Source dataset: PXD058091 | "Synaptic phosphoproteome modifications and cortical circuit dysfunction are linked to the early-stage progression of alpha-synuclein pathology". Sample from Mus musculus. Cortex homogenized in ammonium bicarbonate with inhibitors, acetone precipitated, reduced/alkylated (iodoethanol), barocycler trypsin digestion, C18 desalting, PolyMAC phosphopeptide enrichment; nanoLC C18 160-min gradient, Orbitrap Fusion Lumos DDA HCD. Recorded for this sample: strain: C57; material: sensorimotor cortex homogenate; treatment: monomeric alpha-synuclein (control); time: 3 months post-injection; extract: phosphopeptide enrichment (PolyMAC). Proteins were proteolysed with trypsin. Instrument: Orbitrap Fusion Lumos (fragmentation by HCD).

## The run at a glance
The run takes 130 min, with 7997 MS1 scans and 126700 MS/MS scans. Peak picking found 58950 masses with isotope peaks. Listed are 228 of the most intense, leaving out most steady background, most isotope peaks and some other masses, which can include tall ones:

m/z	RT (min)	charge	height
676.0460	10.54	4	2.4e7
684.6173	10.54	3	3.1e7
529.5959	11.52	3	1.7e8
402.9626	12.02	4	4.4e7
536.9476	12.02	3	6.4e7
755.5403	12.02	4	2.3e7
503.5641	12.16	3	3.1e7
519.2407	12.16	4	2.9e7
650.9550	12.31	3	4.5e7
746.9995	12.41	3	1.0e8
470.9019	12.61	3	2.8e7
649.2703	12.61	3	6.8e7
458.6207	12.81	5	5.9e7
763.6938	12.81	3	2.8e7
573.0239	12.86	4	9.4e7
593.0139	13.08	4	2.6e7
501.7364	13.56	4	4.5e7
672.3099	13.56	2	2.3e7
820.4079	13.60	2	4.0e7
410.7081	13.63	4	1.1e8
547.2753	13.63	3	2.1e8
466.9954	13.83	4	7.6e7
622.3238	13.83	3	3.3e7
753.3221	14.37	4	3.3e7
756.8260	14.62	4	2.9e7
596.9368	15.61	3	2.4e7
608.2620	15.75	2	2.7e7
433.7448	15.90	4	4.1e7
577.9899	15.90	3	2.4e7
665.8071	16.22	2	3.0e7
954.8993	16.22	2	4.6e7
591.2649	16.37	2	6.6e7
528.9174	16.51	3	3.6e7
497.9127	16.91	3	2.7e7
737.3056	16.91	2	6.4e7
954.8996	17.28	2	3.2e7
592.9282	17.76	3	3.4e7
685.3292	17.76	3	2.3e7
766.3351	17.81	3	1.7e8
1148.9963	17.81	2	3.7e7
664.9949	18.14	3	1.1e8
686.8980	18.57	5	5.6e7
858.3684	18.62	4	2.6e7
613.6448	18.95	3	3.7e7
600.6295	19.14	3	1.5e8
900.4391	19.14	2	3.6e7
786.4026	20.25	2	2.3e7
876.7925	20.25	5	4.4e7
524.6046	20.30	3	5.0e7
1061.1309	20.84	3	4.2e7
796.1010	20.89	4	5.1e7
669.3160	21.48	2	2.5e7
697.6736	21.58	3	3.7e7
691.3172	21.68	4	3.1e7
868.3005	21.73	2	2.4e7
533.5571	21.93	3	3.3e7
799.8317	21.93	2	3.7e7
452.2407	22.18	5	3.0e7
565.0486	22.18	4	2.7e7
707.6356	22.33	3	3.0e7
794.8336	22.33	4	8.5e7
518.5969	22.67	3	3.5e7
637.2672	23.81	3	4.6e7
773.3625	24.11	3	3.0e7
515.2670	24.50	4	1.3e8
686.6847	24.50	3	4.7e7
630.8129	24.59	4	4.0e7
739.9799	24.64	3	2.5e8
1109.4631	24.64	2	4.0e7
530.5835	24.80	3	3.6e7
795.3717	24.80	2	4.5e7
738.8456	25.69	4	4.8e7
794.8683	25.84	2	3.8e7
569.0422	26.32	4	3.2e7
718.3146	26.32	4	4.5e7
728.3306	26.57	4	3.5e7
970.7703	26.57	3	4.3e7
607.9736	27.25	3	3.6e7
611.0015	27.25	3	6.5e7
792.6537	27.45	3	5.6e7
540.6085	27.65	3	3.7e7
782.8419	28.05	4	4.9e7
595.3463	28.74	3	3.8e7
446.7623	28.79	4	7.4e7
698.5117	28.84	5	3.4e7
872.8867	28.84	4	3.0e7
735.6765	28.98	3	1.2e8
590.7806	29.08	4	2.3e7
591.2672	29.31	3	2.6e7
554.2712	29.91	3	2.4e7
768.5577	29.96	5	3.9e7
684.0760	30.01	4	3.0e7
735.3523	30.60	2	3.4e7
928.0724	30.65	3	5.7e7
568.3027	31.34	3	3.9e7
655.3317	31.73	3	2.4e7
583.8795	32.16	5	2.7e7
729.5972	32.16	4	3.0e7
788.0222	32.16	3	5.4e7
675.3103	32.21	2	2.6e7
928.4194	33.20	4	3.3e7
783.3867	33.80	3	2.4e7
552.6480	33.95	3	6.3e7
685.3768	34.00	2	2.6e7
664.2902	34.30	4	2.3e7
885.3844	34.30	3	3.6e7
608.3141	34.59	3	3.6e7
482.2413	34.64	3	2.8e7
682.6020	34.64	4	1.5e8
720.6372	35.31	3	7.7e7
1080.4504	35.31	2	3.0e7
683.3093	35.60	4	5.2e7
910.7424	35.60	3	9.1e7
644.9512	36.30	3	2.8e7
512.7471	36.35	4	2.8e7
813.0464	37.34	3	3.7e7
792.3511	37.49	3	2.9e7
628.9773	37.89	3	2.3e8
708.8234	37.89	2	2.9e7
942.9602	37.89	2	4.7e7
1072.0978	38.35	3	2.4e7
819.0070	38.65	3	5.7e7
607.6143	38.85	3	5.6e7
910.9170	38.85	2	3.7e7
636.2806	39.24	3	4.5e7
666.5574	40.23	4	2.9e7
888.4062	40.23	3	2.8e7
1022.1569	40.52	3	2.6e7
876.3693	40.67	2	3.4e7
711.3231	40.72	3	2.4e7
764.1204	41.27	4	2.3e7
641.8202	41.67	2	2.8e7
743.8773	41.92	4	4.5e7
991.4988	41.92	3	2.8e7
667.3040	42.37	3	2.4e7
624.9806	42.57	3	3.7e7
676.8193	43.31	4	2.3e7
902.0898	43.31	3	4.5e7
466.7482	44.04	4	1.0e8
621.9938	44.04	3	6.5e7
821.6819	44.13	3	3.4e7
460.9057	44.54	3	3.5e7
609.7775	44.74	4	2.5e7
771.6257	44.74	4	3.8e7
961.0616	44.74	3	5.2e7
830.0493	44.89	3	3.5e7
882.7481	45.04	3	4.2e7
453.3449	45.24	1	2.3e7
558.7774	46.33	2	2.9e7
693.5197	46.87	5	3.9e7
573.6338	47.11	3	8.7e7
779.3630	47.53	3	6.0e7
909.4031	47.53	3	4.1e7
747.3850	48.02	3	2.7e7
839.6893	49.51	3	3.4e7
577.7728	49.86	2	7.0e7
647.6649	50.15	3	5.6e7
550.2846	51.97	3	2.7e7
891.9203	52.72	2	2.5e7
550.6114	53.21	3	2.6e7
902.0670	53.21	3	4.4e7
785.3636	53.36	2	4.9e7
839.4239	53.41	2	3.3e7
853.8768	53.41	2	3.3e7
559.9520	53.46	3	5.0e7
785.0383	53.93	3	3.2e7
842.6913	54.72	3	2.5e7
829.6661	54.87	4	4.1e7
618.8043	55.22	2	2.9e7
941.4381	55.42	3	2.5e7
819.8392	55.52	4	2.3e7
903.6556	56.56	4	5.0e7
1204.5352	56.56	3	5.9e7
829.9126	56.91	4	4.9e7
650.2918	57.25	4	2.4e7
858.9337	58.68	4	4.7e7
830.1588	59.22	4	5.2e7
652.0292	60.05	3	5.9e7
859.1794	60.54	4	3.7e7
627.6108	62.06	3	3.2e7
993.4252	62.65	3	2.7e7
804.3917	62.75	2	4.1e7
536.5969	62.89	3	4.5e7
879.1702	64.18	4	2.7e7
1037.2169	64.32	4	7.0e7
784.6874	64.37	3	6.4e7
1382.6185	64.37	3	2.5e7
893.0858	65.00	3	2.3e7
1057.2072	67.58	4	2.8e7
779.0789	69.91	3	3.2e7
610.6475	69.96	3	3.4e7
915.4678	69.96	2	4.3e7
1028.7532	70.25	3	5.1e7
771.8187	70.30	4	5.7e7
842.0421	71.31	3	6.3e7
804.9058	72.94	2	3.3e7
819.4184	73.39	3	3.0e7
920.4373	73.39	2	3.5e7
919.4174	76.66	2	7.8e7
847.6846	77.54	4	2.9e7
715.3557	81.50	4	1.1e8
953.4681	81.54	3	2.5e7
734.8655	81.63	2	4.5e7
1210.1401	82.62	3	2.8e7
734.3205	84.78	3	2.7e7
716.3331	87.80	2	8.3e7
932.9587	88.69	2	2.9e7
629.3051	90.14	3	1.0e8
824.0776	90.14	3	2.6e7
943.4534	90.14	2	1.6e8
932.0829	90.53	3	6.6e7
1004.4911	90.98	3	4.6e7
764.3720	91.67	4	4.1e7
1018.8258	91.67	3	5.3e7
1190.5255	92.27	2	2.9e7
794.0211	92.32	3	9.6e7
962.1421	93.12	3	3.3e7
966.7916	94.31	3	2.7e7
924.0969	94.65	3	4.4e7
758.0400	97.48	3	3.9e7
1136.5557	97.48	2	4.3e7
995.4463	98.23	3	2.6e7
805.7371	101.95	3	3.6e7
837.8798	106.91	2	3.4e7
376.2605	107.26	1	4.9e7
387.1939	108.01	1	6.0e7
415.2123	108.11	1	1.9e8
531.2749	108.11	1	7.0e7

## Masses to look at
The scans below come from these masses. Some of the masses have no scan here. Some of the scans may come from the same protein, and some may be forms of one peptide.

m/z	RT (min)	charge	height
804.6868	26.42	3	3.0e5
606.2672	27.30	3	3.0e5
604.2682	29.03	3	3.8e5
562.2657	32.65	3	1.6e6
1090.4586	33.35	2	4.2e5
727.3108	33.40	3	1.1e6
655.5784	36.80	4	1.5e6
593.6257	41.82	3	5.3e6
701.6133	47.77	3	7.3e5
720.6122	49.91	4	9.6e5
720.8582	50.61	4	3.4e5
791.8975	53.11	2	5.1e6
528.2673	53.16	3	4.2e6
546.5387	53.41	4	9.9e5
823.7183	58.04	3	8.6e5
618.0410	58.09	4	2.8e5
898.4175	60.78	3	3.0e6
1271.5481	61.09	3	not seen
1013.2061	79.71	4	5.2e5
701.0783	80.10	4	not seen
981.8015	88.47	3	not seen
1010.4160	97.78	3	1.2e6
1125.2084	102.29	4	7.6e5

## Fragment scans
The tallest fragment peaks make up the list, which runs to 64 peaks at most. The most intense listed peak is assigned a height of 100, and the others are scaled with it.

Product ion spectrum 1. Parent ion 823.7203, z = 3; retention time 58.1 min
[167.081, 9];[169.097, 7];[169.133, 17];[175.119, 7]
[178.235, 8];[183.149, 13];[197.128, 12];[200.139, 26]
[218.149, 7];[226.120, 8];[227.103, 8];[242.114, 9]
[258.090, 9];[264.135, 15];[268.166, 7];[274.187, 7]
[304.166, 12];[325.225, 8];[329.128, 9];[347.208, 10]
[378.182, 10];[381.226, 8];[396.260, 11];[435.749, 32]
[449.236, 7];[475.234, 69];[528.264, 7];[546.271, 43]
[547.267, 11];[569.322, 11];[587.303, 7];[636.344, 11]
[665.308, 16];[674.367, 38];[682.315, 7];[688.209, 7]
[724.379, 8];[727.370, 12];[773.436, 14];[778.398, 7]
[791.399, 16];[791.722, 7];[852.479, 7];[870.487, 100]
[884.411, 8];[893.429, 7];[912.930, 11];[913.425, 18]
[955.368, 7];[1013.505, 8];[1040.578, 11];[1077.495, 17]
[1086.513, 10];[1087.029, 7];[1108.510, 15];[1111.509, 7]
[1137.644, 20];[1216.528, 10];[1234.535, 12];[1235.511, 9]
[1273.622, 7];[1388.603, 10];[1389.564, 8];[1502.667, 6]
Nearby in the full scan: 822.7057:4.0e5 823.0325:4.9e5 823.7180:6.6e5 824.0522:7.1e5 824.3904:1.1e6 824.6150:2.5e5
What each peak is:
ion	m/z
y8+	870.487
y4+	475.234
y5+	546.271
y6+	674.367
y8++	435.749
b2+	200.139
y11+	1137.644
y18-H3PO4++ isotope	913.425
internal PV-CO	169.133
y7+	773.436
b12-H3PO4+	1234.535
internal PV	197.128
y11++	569.322
internal PVKA	396.260
y18-H3PO4++	912.930
y3+	378.182
b14-H3PO4+	1388.603
b3+	347.208
y21-H3PO4++	1086.513
internal PC[+57.0215]	258.090
internal APC[+57.0215]	329.128
internal PVK	325.225
y17-H3PO4++	884.411
y2+	218.149
internal PGL	268.166
internal AP	169.097
ID: AKFSIGSDEDDS[+79.9663]PGLPVKAPC[+57.0215]AK
How sure: 70%
Could also be: AKFSIGS[+79.9663]DEDDSPGLPVKAPC[+57.0215]AK [20%]; AKFS[+79.9663]IGSDEDDSPGLPVKAPC[+57.0215]AK [5%]
The site of the modification is ambiguous.
Source protein: Anion exchange protein 3 (Slc4a3, P16283)

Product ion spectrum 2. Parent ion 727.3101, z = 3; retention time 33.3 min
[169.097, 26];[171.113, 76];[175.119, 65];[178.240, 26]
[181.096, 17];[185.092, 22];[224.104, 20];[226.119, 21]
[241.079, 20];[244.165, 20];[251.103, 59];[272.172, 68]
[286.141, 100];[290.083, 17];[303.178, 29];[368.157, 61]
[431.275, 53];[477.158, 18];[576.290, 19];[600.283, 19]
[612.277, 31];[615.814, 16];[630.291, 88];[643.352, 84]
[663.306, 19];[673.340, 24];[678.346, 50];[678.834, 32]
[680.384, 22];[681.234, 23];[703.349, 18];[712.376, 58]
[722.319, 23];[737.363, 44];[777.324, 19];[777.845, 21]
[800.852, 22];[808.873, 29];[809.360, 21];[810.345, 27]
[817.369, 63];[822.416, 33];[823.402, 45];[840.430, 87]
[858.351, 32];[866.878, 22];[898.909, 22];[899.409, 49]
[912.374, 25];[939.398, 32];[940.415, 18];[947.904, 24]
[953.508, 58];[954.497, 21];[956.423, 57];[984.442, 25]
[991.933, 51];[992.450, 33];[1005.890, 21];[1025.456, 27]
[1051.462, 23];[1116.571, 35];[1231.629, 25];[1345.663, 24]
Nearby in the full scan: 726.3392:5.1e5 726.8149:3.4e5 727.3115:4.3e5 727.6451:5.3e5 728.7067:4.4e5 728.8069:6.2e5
What each peak is:
ion	m/z
b3+	286.141
y7-H3PO4+	840.430
y5+	643.352
b2+	171.113
y1+	175.119
y13-H3PO4++	817.369
y6-H3PO4+	712.376
y8-H3PO4+	953.508
y15-H3PO4++	956.423
y3+	431.275
y16-H3PO4++	991.933
y12-H3PO4++	737.363
y9-H3PO4+	1116.571
y2+	303.178
y6+	810.345
y14++	947.904
y14-H3PO4++	898.909
y12-NH3++	777.845
internal C[+57.0215]E	290.083
y10-H3PO4++	615.814
ID: VADYC[+57.0215]ENNYIQS[+79.9663]PDKQR
How sure: 99%
Could also be: nothing close
Source protein: Abl interactor 2 (Abi2, P62484)

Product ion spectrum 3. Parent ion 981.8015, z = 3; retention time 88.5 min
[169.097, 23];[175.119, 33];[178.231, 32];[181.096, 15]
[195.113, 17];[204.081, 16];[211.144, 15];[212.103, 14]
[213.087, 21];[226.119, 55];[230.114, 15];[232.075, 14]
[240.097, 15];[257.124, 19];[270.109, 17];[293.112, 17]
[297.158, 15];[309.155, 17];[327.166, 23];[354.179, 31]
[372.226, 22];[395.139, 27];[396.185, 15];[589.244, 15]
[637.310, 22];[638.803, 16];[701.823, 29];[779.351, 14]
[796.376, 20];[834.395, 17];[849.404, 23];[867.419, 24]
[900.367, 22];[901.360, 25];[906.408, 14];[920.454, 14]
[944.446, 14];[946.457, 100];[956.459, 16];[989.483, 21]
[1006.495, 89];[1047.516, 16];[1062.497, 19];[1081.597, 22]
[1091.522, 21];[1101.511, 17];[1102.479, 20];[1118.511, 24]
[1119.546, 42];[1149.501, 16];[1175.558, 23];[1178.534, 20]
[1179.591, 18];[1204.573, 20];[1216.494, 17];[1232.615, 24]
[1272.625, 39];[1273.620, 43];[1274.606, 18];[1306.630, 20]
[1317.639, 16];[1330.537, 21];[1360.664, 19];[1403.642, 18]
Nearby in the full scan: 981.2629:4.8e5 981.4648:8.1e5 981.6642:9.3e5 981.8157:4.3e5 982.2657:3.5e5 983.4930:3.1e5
What each peak is: nothing assigned
ID: unassigned

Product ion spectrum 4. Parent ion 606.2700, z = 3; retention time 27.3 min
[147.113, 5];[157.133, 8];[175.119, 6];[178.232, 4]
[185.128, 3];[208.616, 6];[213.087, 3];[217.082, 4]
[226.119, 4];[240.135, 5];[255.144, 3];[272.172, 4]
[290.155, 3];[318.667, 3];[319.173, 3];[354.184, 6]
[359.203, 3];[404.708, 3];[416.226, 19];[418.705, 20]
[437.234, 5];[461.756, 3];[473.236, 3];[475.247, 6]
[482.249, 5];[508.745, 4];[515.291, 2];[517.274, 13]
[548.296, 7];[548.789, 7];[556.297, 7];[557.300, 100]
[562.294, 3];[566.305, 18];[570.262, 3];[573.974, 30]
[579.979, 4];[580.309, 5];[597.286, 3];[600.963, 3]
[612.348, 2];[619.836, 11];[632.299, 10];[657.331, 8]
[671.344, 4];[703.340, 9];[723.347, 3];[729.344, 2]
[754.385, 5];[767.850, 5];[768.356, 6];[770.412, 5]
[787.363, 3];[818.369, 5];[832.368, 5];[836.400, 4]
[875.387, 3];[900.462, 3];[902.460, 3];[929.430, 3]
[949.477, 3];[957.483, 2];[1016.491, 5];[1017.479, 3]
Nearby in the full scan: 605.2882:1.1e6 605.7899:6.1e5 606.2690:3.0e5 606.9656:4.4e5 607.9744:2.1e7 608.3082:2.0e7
What each peak is:
ion	m/z
y4+	416.226
y5+	517.274
y6+	632.299
y7+	703.340
a2+	157.133
y4++	208.616
y1+	175.119
y14-H3PO4++ isotope	768.356
b7-H3PO4+	754.385
y14-H3PO4++	767.850
b9-H3PO4+	1016.491
y8+	818.369
b6+	671.344
b9-H3PO4++	508.745
b2+	185.128
y3+	319.173
b14-H3PO4++	729.344
ID: ALSRQDT[+79.9663]FDADTPGSR
How sure: 95%
Could also be: nothing close
Source protein: Voltage-dependent L-type calcium channel subunit beta-1 (Cacnb1, Q8R3Z5)

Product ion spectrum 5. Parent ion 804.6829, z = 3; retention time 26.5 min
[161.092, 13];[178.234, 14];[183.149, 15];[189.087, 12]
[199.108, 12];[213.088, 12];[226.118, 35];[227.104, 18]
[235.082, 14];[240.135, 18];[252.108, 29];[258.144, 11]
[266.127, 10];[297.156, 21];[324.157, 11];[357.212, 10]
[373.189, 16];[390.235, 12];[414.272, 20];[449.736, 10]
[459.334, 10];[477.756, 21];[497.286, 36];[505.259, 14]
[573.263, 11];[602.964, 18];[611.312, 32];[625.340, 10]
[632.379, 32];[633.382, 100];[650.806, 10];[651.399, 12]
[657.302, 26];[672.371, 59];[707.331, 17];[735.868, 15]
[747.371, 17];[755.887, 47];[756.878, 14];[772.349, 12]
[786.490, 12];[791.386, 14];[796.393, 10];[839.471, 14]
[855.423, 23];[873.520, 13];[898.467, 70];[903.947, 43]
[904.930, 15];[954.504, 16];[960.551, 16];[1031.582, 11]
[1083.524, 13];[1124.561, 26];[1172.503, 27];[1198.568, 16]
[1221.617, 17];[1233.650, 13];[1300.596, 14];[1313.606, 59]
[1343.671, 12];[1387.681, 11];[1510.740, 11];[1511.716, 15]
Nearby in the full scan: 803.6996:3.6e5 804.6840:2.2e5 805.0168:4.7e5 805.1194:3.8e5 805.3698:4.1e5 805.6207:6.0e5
What each peak is:
ion	m/z
y9+	898.467
y7+	672.371
internal PAG	226.118
y12++	611.312
y11+	1124.561
y12+	1221.617
a2+	161.092
b2+	189.087
y14-H3PO4+	1387.681
internal PPE	324.157
y2-NH3+	258.144
internal VEK	357.212
y9++	449.736
ID: TSNS[+79.9663]VEKTPS[+79.9663]PPEPEPAGTAQK
How sure: 35%
Could also be: TSNS[+79.9663]VEKT[+79.9663]PSPPEPEPAGTAQK [25%]; TSNSVEKT[+79.9663]PS[+79.9663]PPEPEPAGTAQK [20%]
The site of the modification is ambiguous.
Source protein: Breast carcinoma-amplified sequence 1 homolog (Bcas1, Q80YN3), if the peptide is right

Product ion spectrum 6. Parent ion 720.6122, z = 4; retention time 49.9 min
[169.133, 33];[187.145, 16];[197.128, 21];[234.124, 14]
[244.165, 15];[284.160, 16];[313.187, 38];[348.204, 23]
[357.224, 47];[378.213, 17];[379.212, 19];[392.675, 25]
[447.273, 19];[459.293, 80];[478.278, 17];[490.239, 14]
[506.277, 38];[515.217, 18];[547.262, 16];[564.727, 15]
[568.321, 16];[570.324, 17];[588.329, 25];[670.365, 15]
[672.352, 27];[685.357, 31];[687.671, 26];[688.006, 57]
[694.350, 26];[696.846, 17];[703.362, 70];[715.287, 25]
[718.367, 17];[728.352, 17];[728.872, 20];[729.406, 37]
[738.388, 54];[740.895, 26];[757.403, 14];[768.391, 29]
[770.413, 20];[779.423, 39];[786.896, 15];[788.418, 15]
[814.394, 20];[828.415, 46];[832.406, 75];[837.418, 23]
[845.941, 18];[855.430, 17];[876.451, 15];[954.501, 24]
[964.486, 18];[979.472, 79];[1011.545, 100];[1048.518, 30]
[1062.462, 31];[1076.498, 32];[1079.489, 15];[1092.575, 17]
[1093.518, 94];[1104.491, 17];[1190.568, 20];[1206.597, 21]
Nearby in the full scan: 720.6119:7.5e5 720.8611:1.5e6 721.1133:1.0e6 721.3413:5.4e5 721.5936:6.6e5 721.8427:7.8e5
What each peak is:
ion	m/z
y9+	1093.518
y4+	459.293
y8+	979.472
y7+	832.406
y6+	703.362
b7-H3PO4+	738.388
b3+	357.224
b15-H2O++	828.415
internal PSK	313.187
internal PV-CO	169.133
y9-NH3+	1076.498
y6-H2O+	685.357
b9+	1062.462
b15++	837.418
internal PV	197.128
y10+	1206.597
b10+	1190.568
y7-H2O+	814.394
b9-H3PO4+	964.486
y5-H2O+	570.324
b13-H2O++	728.352
b10-H3PO4+	1092.575
b5+	568.321
y9++	547.262
internal PVS	284.160
b14++	786.896
y8++	490.239
ID: VTRPNTS[+79.9663]PEKPVSVTINFEDEPSKK
How sure: 65%
Could also be: VTRPNT[+79.9663]SPEKPVSVTINFEDEPSKK [30%]
The site of the modification is ambiguous.
Source protein: Anion exchange protein (Slc4a7, A0A286YCS4)

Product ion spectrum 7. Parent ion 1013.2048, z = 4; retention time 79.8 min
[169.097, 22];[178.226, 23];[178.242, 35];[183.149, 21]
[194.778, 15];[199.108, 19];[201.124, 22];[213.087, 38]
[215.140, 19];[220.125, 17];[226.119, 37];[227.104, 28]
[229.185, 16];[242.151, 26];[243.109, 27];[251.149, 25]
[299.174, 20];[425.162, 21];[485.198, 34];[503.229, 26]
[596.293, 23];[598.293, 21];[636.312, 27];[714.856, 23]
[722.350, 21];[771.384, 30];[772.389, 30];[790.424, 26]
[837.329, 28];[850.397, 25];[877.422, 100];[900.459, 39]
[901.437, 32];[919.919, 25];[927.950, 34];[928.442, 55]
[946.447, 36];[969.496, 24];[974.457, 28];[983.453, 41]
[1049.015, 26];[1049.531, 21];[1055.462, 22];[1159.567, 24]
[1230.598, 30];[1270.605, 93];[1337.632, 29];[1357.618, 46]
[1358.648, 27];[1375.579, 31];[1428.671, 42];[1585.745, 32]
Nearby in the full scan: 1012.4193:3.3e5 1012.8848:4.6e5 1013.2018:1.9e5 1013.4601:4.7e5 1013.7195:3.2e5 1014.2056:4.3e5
What each peak is:
ion	m/z
y17++	877.422
y12+	1270.605
y14+	1428.671
y19-NH3++	983.453
y8+	900.459
y18++	927.950
y15++	771.384
b2+	243.109
internal QGI	299.174
ID: NQEGLC[+57.0215]DFPS[+79.9663]PENSQGILQTPDIASPSADRPEGEGQK via the M+1 peak
How sure: 35%
Could also be: NQEGLC[+57.0215]DFPSPENS[+79.9663]QGILQTPDIASPSADRPEGEGQK via the M+1 peak [10%]; NQEGLC[+57.0215]DFPS[+79.9663]PENSQGILQ[+0.9840]TPDIASPSADRPEGEGQK [10%]
Source protein: G protein-regulated inducer of neurite outgrowth 3 (Gprin3, Q8BWS5), if the peptide is right

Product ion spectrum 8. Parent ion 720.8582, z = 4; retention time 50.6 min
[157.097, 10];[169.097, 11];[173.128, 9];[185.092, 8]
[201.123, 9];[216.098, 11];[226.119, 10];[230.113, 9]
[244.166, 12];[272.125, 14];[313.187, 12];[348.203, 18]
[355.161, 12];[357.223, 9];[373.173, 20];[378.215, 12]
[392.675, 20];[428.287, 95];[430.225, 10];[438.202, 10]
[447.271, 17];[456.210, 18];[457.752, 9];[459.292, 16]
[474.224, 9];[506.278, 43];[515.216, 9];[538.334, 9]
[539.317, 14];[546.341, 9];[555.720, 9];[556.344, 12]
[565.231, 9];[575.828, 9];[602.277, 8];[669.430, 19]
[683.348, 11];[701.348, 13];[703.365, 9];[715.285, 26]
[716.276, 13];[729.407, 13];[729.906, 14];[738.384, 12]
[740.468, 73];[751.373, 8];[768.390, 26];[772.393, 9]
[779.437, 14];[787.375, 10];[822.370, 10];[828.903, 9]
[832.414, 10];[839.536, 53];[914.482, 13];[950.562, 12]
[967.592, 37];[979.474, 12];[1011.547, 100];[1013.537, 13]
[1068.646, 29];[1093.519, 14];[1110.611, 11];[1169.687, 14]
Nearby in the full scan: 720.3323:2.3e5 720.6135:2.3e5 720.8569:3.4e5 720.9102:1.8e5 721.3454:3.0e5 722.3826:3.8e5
What each peak is:
ion	m/z
y4+	459.292
y9+	1093.519
y18-H2O++	1013.537
y8+	979.474
b7-H3PO4+	738.384
b18+++	683.348
y7+	832.414
a2+	173.128
b3+	357.223
b15-NH3++	828.903
y6+	703.365
b2+	201.123
ID: VTRPNTS[+79.9663]PEKPVSVTINFEDEPSKK via the M+1 peak
How sure: 25%
Could also be: VTRPN[+0.9840]TSPEKPVS[+79.9663]VTINFEDEPSKK [20%]; VTRPNTSPEKPVS[+79.9663]VTINFEDEPSKK via the M+1 peak [20%]; VTRPNTSPEKPVSVT[+79.9663]INFEDEPSKK via the M+1 peak [15%]
Source protein: Anion exchange protein (Slc4a7, A0A286YCS4), if the peptide is right

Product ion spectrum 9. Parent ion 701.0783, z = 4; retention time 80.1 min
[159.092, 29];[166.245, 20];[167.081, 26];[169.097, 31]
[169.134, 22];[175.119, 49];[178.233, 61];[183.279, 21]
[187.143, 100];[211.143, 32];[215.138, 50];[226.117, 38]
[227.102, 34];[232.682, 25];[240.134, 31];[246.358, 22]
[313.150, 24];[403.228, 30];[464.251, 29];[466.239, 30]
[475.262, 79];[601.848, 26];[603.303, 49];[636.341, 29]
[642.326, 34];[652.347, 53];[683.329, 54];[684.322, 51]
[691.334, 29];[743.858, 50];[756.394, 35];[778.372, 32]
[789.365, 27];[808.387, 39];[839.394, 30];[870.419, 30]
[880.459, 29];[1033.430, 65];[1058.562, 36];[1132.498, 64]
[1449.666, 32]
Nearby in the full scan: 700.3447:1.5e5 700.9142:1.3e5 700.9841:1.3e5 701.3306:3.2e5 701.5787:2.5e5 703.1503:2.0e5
What each peak is:
ion	m/z
a2+	187.143
y9+	1033.430
y10+	1132.498
b2+	215.138
y14++	743.858
y1+	175.119
y5+	603.303
y4+	466.239
y7+	789.365
ID: TLSFDTS[+79.9663]KLNQPGSIVDEGEHSFGR
How sure: 35%
Could also be: TLS[+79.9663]FDTSKLNQPGSIVDEGEHSFGR [35%]; TLSFDT[+79.9663]SKLNQPGSIVDEGEHSFGR [20%]
The site of the modification is ambiguous.
Source protein: Rab11 family-interacting protein 2 (Rab11fip2, G3XA57)

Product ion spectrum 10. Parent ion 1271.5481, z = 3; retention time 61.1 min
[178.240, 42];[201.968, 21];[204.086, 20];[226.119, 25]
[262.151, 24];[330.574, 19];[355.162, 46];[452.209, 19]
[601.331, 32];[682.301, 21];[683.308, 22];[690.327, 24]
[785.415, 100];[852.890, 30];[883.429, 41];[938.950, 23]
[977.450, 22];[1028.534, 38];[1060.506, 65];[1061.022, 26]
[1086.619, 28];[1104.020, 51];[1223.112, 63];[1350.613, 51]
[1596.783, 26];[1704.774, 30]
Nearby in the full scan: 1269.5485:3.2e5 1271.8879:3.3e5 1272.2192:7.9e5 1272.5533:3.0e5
What each peak is:
ion	m/z
y7+	785.415
y20++	1060.506
y21++	1104.020
b4-H3PO4+	355.162
y17++	883.429
y10+	1028.534
y5+	601.331
internal QP	226.119
y2+	262.151
y18-NH3++	938.950
ID: VADS[+79.9663]SSFDEDSSDALSPEQPASHESQ[+0.9840]GSVPSPLESR
How sure: 50%
Could also be: nothing close
Source protein: Myocardin-related transcription factor A (Mrtfa, Q8K4J6), if the peptide is right

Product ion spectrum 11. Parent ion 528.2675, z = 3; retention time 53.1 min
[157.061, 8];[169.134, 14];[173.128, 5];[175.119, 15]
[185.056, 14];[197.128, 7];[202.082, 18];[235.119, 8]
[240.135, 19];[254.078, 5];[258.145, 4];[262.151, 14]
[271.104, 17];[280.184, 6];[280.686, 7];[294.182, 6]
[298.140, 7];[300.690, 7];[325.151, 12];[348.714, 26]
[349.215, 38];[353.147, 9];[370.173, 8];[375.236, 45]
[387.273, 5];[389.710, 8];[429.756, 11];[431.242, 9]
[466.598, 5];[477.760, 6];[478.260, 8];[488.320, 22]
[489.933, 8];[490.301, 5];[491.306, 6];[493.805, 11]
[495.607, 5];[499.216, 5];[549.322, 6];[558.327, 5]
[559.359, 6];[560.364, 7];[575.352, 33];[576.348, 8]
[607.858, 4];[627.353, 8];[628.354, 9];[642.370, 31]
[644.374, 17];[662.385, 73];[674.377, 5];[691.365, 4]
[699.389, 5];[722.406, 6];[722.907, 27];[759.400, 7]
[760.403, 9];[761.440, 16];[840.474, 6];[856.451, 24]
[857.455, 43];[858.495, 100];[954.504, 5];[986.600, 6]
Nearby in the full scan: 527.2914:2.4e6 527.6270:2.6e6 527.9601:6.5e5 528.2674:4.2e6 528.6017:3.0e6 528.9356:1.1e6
What each peak is:
ion	m/z
y6+	662.385
y3+	375.236
y5+	575.352
y12-H3PO4++	642.370
y4+	488.320
internal EK-H2O	240.135
b2+	202.082
y6-H2O+	644.374
b3-H3PO4+	271.104
y1+	175.119
y2+	262.151
internal PV-CO	169.134
b2-NH3+	185.056
y9++	493.805
y8++	429.756
b4-H3PO4+	370.173
internal PV	197.128
y10-H2O++	549.322
y9+	986.600
y10++	558.327
y13-H3PO4++	699.389
b5-H3PO4+	499.216
prec-H3PO4+++	495.607
y11++	607.858
internal EK	258.145
y12++	691.365
ID: SNS[+79.9663]VEKPVSSLLSR
How sure: 99%
Could also be: nothing close
Source protein: Ena/VASP-like protein (Evl, P70429)

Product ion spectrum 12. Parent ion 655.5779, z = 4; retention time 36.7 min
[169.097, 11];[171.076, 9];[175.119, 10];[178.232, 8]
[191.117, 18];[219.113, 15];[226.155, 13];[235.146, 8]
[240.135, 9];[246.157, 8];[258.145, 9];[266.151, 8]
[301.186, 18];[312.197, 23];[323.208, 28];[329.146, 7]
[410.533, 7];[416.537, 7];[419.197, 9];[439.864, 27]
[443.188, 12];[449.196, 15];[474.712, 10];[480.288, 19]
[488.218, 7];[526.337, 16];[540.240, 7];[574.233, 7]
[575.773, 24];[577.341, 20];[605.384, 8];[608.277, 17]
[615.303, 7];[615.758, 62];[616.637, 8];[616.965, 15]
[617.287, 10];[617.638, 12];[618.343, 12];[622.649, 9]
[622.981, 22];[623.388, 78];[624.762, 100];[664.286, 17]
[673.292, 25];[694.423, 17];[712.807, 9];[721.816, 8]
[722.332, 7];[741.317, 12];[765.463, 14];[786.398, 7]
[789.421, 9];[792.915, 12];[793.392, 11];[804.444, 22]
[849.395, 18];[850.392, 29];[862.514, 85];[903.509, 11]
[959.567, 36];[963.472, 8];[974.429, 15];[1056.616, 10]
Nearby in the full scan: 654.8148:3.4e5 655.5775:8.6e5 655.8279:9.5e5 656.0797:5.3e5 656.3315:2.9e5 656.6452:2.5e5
What each peak is:
ion	m/z
y9+	862.514
y6+	623.388
y10+	959.567
internal PPK	323.208
y6++	312.197
y12++	577.341
y10++	480.288
y3+	301.186
a2+	191.117
y7+	694.423
y5+	526.337
b2+	219.113
y8+	765.463
y11+	1056.616
internal PAA	240.135
internal APP	266.151
ID: FAPPAESGS[+79.9663]PSKETPPPPAAPPKPGK
How sure: 45%
Could also be: FAPPAESGSPSKET[+79.9663]PPPPAAPPKPGK [20%]; FAPPAESGSPS[+79.9663]KETPPPPAAPPKPGK [10%]; FAPPAES[+79.9663]GSPSKETPPPPAAPPKPGK [10%]
The site of the modification is ambiguous.
Source protein: Ras association (RalGDS/AF-6) and pleckstrin homology domains 1 (Raph1, F2Z3U3)

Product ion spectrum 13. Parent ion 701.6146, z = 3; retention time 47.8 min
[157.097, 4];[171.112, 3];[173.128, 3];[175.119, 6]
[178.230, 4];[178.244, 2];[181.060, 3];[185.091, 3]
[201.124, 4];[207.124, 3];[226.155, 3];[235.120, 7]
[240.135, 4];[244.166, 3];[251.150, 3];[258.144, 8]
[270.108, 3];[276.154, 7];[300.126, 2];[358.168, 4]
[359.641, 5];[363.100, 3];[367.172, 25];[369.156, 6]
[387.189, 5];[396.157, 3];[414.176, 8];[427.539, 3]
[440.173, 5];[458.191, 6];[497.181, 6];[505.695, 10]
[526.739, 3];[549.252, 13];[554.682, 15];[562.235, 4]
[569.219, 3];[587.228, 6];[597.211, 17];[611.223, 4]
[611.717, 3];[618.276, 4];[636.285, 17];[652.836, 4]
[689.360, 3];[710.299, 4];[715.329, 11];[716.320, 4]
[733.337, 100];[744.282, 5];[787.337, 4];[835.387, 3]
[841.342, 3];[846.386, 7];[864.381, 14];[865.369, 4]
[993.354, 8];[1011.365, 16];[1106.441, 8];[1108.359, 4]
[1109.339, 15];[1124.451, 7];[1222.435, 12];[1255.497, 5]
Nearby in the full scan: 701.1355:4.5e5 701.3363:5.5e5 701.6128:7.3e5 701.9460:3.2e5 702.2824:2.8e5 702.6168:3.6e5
What each peak is:
ion	m/z
y7+	733.337
y7++	367.172
y6+	636.285
internal PHC[+57.0215]SD	597.211
b9-H2O++	554.682
b9-NH3+	1109.339
y8+	864.381
y5+	549.252
b10-NH3+	1222.435
y7-H2O+	715.329
y2-H2O+	258.144
y2+	276.154
internal PH	235.120
internal PSGSE	458.191
internal PSGSEE	587.228
y3-H2O+	387.189
b10-H2O++	611.223
y7-H2O++	358.168
y14++	787.337
b9-H2O+	1108.359
internal PS-CO	157.097
y6-H2O+	618.276
internal PH-CO	207.124
b10-NH3++	611.717
internal PS	185.091
internal C[+57.0215]SD	363.100
ID: QSS[+79.9663]FPHC[+57.0215]SDLMPSGSEEK
How sure: 50%
Could also be: QS[+79.9663]SFPHC[+57.0215]SDLMPSGSEEK [40%]
The site of the modification is ambiguous.
Source protein: Potassium voltage-gated channel subfamily A member 4 (Kcna4, Q61423)

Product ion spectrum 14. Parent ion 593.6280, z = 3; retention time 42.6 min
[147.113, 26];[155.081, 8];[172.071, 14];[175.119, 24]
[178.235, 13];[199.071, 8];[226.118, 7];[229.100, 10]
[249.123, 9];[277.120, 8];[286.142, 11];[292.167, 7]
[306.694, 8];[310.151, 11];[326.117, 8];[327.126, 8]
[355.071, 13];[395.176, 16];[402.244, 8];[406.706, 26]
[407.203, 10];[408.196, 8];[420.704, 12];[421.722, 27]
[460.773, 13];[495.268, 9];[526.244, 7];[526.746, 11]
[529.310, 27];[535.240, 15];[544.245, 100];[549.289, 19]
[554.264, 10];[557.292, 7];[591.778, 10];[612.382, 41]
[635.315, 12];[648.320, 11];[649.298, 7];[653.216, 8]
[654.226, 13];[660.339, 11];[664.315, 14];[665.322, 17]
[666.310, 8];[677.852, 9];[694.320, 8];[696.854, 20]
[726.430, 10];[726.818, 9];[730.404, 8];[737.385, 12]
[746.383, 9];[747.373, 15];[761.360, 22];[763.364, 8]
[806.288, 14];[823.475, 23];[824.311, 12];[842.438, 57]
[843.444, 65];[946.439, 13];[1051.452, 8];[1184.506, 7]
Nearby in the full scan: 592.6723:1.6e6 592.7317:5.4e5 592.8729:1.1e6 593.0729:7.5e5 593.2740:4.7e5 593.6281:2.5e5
What each peak is:
ion	m/z
y5+	612.382
y1+	175.119
y7+	823.475
b8-H3PO4+	761.360
y8++	460.773
b3+	310.151
b4+	407.203
y6+	726.430
y5++	306.694
b2-H2O+	155.081
y3+	402.244
ID: ATHPPSST[+79.9663]PPNPLLNR
How sure: 50%
Could also be: ATHPPSS[+79.9663]TPPNPLLNR [30%]; ATHPPS[+79.9663]STPPNPLLNR [15%]
The site of the modification is ambiguous.
Source protein: Voltage-dependent L-type calcium channel subunit beta-1 (Cacnb1, Q8R3Z5)

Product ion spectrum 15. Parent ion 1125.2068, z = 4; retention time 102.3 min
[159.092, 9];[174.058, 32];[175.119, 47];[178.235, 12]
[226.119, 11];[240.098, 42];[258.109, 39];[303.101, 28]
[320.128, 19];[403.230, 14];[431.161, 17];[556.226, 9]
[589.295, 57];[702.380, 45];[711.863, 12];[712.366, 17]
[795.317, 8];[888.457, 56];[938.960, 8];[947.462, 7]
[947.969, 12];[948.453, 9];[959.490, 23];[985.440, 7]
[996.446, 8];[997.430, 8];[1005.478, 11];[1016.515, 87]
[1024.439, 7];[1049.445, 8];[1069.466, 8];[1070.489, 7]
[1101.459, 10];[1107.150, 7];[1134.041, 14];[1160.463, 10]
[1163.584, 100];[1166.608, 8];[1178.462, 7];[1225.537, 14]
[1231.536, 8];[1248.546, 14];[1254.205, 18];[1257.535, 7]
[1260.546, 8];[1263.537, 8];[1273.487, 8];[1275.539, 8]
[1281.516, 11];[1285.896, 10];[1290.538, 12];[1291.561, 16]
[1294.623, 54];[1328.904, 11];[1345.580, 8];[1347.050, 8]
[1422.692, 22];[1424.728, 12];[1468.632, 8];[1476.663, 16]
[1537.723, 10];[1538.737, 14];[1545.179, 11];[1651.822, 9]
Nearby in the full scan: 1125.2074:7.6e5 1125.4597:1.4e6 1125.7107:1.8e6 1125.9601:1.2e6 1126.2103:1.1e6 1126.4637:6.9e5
What each peak is:
ion	m/z
y10+	1163.584
y9+	1016.515
y5+	589.295
y7+	888.457
y11+	1294.623
y1+	175.119
y6+	702.380
internal EQ-H2O	240.098
internal EQ	258.109
b1+	174.058
b2+	303.101
y8+	959.490
b3+	431.161
y12++ isotope	712.366
y3+	403.230
y16++ isotope	947.969
y12++	711.863
Imm-W	159.092
y16++	947.462
ID: [+42.0106]-MEQLS[+79.9663]DEEIDHGAEEDS[+79.9663]DKEDQDLDKMFGAWLGELDR
How sure: 90%
Could also be: nothing close
Source protein: Ras association (RalGDS/AF-6) and pleckstrin homology domains 1 (Raph1, F2Z3U3)

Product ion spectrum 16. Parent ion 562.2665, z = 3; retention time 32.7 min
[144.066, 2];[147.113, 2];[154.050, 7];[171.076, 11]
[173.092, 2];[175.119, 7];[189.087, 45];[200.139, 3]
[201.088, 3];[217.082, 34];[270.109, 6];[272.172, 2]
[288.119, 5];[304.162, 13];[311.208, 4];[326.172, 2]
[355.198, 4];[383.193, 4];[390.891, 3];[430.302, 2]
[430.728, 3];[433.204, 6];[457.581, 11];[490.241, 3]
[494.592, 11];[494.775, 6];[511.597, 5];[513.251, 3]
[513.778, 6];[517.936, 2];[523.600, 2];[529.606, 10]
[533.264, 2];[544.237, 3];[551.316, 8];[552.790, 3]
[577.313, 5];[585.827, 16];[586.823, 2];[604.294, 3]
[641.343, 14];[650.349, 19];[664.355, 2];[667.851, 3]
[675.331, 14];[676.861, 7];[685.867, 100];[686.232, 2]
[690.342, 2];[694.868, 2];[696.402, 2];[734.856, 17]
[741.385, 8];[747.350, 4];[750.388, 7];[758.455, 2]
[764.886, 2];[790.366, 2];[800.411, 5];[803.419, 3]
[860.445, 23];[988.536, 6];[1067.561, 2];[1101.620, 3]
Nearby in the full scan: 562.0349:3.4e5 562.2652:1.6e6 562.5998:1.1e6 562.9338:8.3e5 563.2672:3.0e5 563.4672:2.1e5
What each peak is:
ion	m/z
y12-H3PO4++	685.867
a2+	189.087
b2+	217.082
y7+	860.445
y11-H3PO4++	650.349
y12++	734.856
y10-H3PO4++	585.827
y5+	675.331
y2+	304.162
prec-H3PO4+++	529.606
y9++	551.316
y13-H3PO4++	750.388
y1+	175.119
y8++	494.775
y8+	988.536
b3-H2O+	270.109
y3+	433.204
b3+	288.119
y6+	803.419
internal EA	201.088
y4-H2O+	544.237
y7++	430.728
y12+++	490.241
y9+	1101.620
internal EA-CO	173.092
y13-H2O++	790.366
ID: SEAES[+79.9663]LKGKLEEER
How sure: 99%
Could also be: nothing close
Source protein: Guanine nucleotide-binding protein subunit beta-5 (Gnb5, P62881)

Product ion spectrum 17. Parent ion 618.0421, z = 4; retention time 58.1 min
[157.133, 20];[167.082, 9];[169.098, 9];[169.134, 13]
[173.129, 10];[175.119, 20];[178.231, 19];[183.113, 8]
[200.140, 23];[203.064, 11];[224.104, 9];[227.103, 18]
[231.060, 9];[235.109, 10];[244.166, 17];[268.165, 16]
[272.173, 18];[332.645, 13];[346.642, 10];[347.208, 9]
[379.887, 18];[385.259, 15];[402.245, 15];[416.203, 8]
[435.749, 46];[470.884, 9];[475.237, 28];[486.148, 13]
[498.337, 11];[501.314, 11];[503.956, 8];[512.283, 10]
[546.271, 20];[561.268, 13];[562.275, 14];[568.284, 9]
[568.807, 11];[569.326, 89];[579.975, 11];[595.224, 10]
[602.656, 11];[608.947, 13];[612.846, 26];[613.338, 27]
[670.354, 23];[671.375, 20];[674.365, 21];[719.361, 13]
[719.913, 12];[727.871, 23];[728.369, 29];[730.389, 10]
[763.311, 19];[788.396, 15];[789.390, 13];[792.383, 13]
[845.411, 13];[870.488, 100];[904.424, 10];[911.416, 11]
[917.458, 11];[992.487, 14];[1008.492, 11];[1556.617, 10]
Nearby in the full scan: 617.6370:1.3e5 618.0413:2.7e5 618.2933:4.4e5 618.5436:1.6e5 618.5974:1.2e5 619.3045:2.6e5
What each peak is:
ion	m/z
y8+	870.488
y11++	569.326
y8++	435.749
y14++ isotope	728.369
y4+	475.237
y12++	612.846
y13++	670.354
b2+	200.140
y14++	727.871
y6+	674.365
y5+	546.271
y11+++	379.887
internal PGL	268.165
b8-H3PO4+	788.396
y14-NH3++	719.361
y10-NH3++	512.283
b3+	347.208
internal DD	231.060
internal AP	169.098
b2-NH3+	183.113
ID: AKFS[+79.9663]IGSDEDDSPGLPVKAPC[+57.0215]AK
How sure: 60%
Could also be: AKFSIGS[+79.9663]DEDDSPGLPVKAPC[+57.0215]AK [40%]
The site of the modification is ambiguous.
Source protein: Anion exchange protein 3 (Slc4a3, P16283)

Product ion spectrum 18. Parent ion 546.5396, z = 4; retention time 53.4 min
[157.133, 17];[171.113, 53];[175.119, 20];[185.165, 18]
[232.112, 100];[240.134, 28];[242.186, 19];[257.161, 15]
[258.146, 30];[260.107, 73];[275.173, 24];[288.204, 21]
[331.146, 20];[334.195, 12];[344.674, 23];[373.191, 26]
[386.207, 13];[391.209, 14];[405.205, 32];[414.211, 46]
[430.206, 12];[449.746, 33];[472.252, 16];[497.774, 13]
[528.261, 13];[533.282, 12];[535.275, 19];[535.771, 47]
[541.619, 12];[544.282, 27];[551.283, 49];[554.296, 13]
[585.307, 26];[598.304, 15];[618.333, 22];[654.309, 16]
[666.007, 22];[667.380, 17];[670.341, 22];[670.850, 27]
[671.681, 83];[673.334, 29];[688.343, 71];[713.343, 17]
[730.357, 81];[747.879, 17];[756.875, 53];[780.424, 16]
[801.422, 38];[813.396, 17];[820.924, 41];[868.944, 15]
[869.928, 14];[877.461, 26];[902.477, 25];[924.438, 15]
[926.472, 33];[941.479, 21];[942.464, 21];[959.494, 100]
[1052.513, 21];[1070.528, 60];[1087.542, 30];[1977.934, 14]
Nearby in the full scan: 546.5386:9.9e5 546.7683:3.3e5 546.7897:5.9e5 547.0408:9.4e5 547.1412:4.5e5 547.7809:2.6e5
What each peak is:
ion	m/z
internal VC[+57.0215]-CO	232.112
y8+	959.494
y18+++	671.681
internal VC[+57.0215]	260.107
y5+	688.343
y9-NH3+	1070.528
b2+	171.113
y14++	756.875
y4+	551.283
y9-NH3++	535.771
y15++	820.924
y6+	801.422
y9+	1087.542
y2-NH3+	258.146
y12++	670.850
y9++	544.282
y16++	877.461
internal C[+57.0215]VL	373.191
y16+++	585.307
y7+	902.477
y2+	275.173
y5++	344.674
y17+++	618.333
y5-H2O+	670.341
y8-NH3+	942.464
y8-H2O+	941.479
b3+	331.146
internal LK	242.186
y9-H2O++	535.275
y14-H2O++	747.879
y2-H2O+	257.161
y16-NH3++	868.944
y3-H2O+	386.207
y4-H2O+	533.282
b4+	430.206
ID: AVC[+57.0215]VLKGDGPVQGTIHFEQK
How sure: 99%
Could also be: nothing close
Source protein: Superoxide dismutase [Cu-Zn] (Sod1, P08228)

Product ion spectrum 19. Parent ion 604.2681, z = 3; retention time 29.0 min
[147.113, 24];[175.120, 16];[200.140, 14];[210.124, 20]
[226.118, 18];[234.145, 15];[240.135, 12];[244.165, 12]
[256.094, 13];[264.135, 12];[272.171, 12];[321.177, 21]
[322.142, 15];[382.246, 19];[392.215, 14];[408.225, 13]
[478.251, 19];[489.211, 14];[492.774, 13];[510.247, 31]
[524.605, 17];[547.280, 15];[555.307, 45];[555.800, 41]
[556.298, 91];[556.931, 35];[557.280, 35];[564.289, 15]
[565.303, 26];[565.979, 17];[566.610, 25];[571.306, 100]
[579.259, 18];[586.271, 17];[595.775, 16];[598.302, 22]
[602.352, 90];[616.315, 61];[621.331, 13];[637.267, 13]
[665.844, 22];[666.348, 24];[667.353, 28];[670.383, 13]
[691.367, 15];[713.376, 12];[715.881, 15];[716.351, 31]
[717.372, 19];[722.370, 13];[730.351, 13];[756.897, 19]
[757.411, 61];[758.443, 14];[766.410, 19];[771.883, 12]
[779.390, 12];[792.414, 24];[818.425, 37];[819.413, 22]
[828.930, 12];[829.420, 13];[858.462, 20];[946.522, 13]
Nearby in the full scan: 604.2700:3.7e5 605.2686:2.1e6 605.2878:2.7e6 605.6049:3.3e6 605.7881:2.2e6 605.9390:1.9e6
What each peak is:
ion	m/z
y6+	616.315
y14+++	510.247
y13++	716.351
y13-H3PO4++	667.353
y1+	147.113
y6-H2O+	598.302
y14-H3PO4++	715.881
y9++	489.211
ID: TT[+79.9663]PPTQKPPS[+79.9663]PPMSGK
How sure: 50%
Could also be: T[+79.9663]TPPTQKPPS[+79.9663]PPMSGK [35%]
The site of the modification is ambiguous.
Source protein: Abl interactor 2 (Abi2, P62484)

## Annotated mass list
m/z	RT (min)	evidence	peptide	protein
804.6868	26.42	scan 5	TSNS[+79.9663]VEKTPS[+79.9663]PPEPEPAGTAQK (only a guess)	Bcas1, if the peptide is right
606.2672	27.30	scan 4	ALSRQDT[+79.9663]FDADTPGSR	Cacnb1
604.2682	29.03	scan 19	TT[+79.9663]PPTQKPPS[+79.9663]PPMSGK (site uncertain)	Abi2
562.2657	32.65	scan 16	SEAES[+79.9663]LKGKLEEER	Gnb5
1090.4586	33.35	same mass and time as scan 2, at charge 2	VADYC[+57.0215]ENNYIQS[+79.9663]PDKQR	Abi2
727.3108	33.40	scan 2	VADYC[+57.0215]ENNYIQS[+79.9663]PDKQR	Abi2
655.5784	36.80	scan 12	FAPPAESGS[+79.9663]PSKETPPPPAAPPKPGK (site uncertain)	Raph1
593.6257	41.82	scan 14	ATHPPSST[+79.9663]PPNPLLNR (site uncertain)	Cacnb1
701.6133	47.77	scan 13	QSS[+79.9663]FPHC[+57.0215]SDLMPSGSEEK (site uncertain)	Kcna4
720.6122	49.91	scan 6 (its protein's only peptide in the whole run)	VTRPNTS[+79.9663]PEKPVSVTINFEDEPSKK (site uncertain)	Slc4a7 (rests on one peptide)
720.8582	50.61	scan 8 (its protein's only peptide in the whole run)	VTRPNTS[+79.9663]PEKPVSVTINFEDEPSKK via the M+1 peak (only a guess)	Slc4a7, if the peptide is right (rests on one peptide)
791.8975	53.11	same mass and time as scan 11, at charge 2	SNS[+79.9663]VEKPVSSLLSR	Evl
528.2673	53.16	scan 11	SNS[+79.9663]VEKPVSSLLSR	Evl
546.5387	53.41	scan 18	AVC[+57.0215]VLKGDGPVQGTIHFEQK	Sod1
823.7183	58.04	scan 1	AKFSIGSDEDDS[+79.9663]PGLPVKAPC[+57.0215]AK (site uncertain)	Slc4a3
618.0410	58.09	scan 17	AKFS[+79.9663]IGSDEDDSPGLPVKAPC[+57.0215]AK (site uncertain)	Slc4a3
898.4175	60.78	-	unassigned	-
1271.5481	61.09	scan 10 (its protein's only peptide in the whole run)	VADS[+79.9663]SSFDEDSSDALSPEQPASHESQ[+0.9840]GSVPSPLESR (uncertain)	Mrtfa, if the peptide is right (rests on one peptide)
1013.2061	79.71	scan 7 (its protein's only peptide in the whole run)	NQEGLC[+57.0215]DFPS[+79.9663]PENSQGILQTPDIASPSADRPEGEGQK via the M+1 peak (only a guess)	Gprin3, if the peptide is right (rests on one peptide)
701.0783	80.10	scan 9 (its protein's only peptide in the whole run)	TLSFDTS[+79.9663]KLNQPGSIVDEGEHSFGR (site uncertain)	Rab11fip2 (rests on one peptide)
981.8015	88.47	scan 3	unassigned	-
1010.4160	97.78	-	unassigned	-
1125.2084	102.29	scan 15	[+42.0106]-MEQLS[+79.9663]DEEIDHGAEEDS[+79.9663]DKEDQDLDKMFGAWLGELDR	Raph1

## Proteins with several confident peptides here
- Scans 2 and 19: 2 peptides of Abl interactor 2 (Abi2, P62484). These scans cover residues 29-45 and 168-183 of its 446 residues.
- Scans 4 and 14: 2 peptides of Voltage-dependent L-type calcium channel subunit beta-1 (Cacnb1, Q8R3Z5). These scans cover residues 411-426 and 493-508 of its 597 residues.
- Scans 12 and 15: 2 peptides of Ras association (RalGDS/AF-6) and pleckstrin homology domains 1 (Raph1, F2Z3U3). These scans cover residues 1-37 and 1019-1044 of its 1266 residues.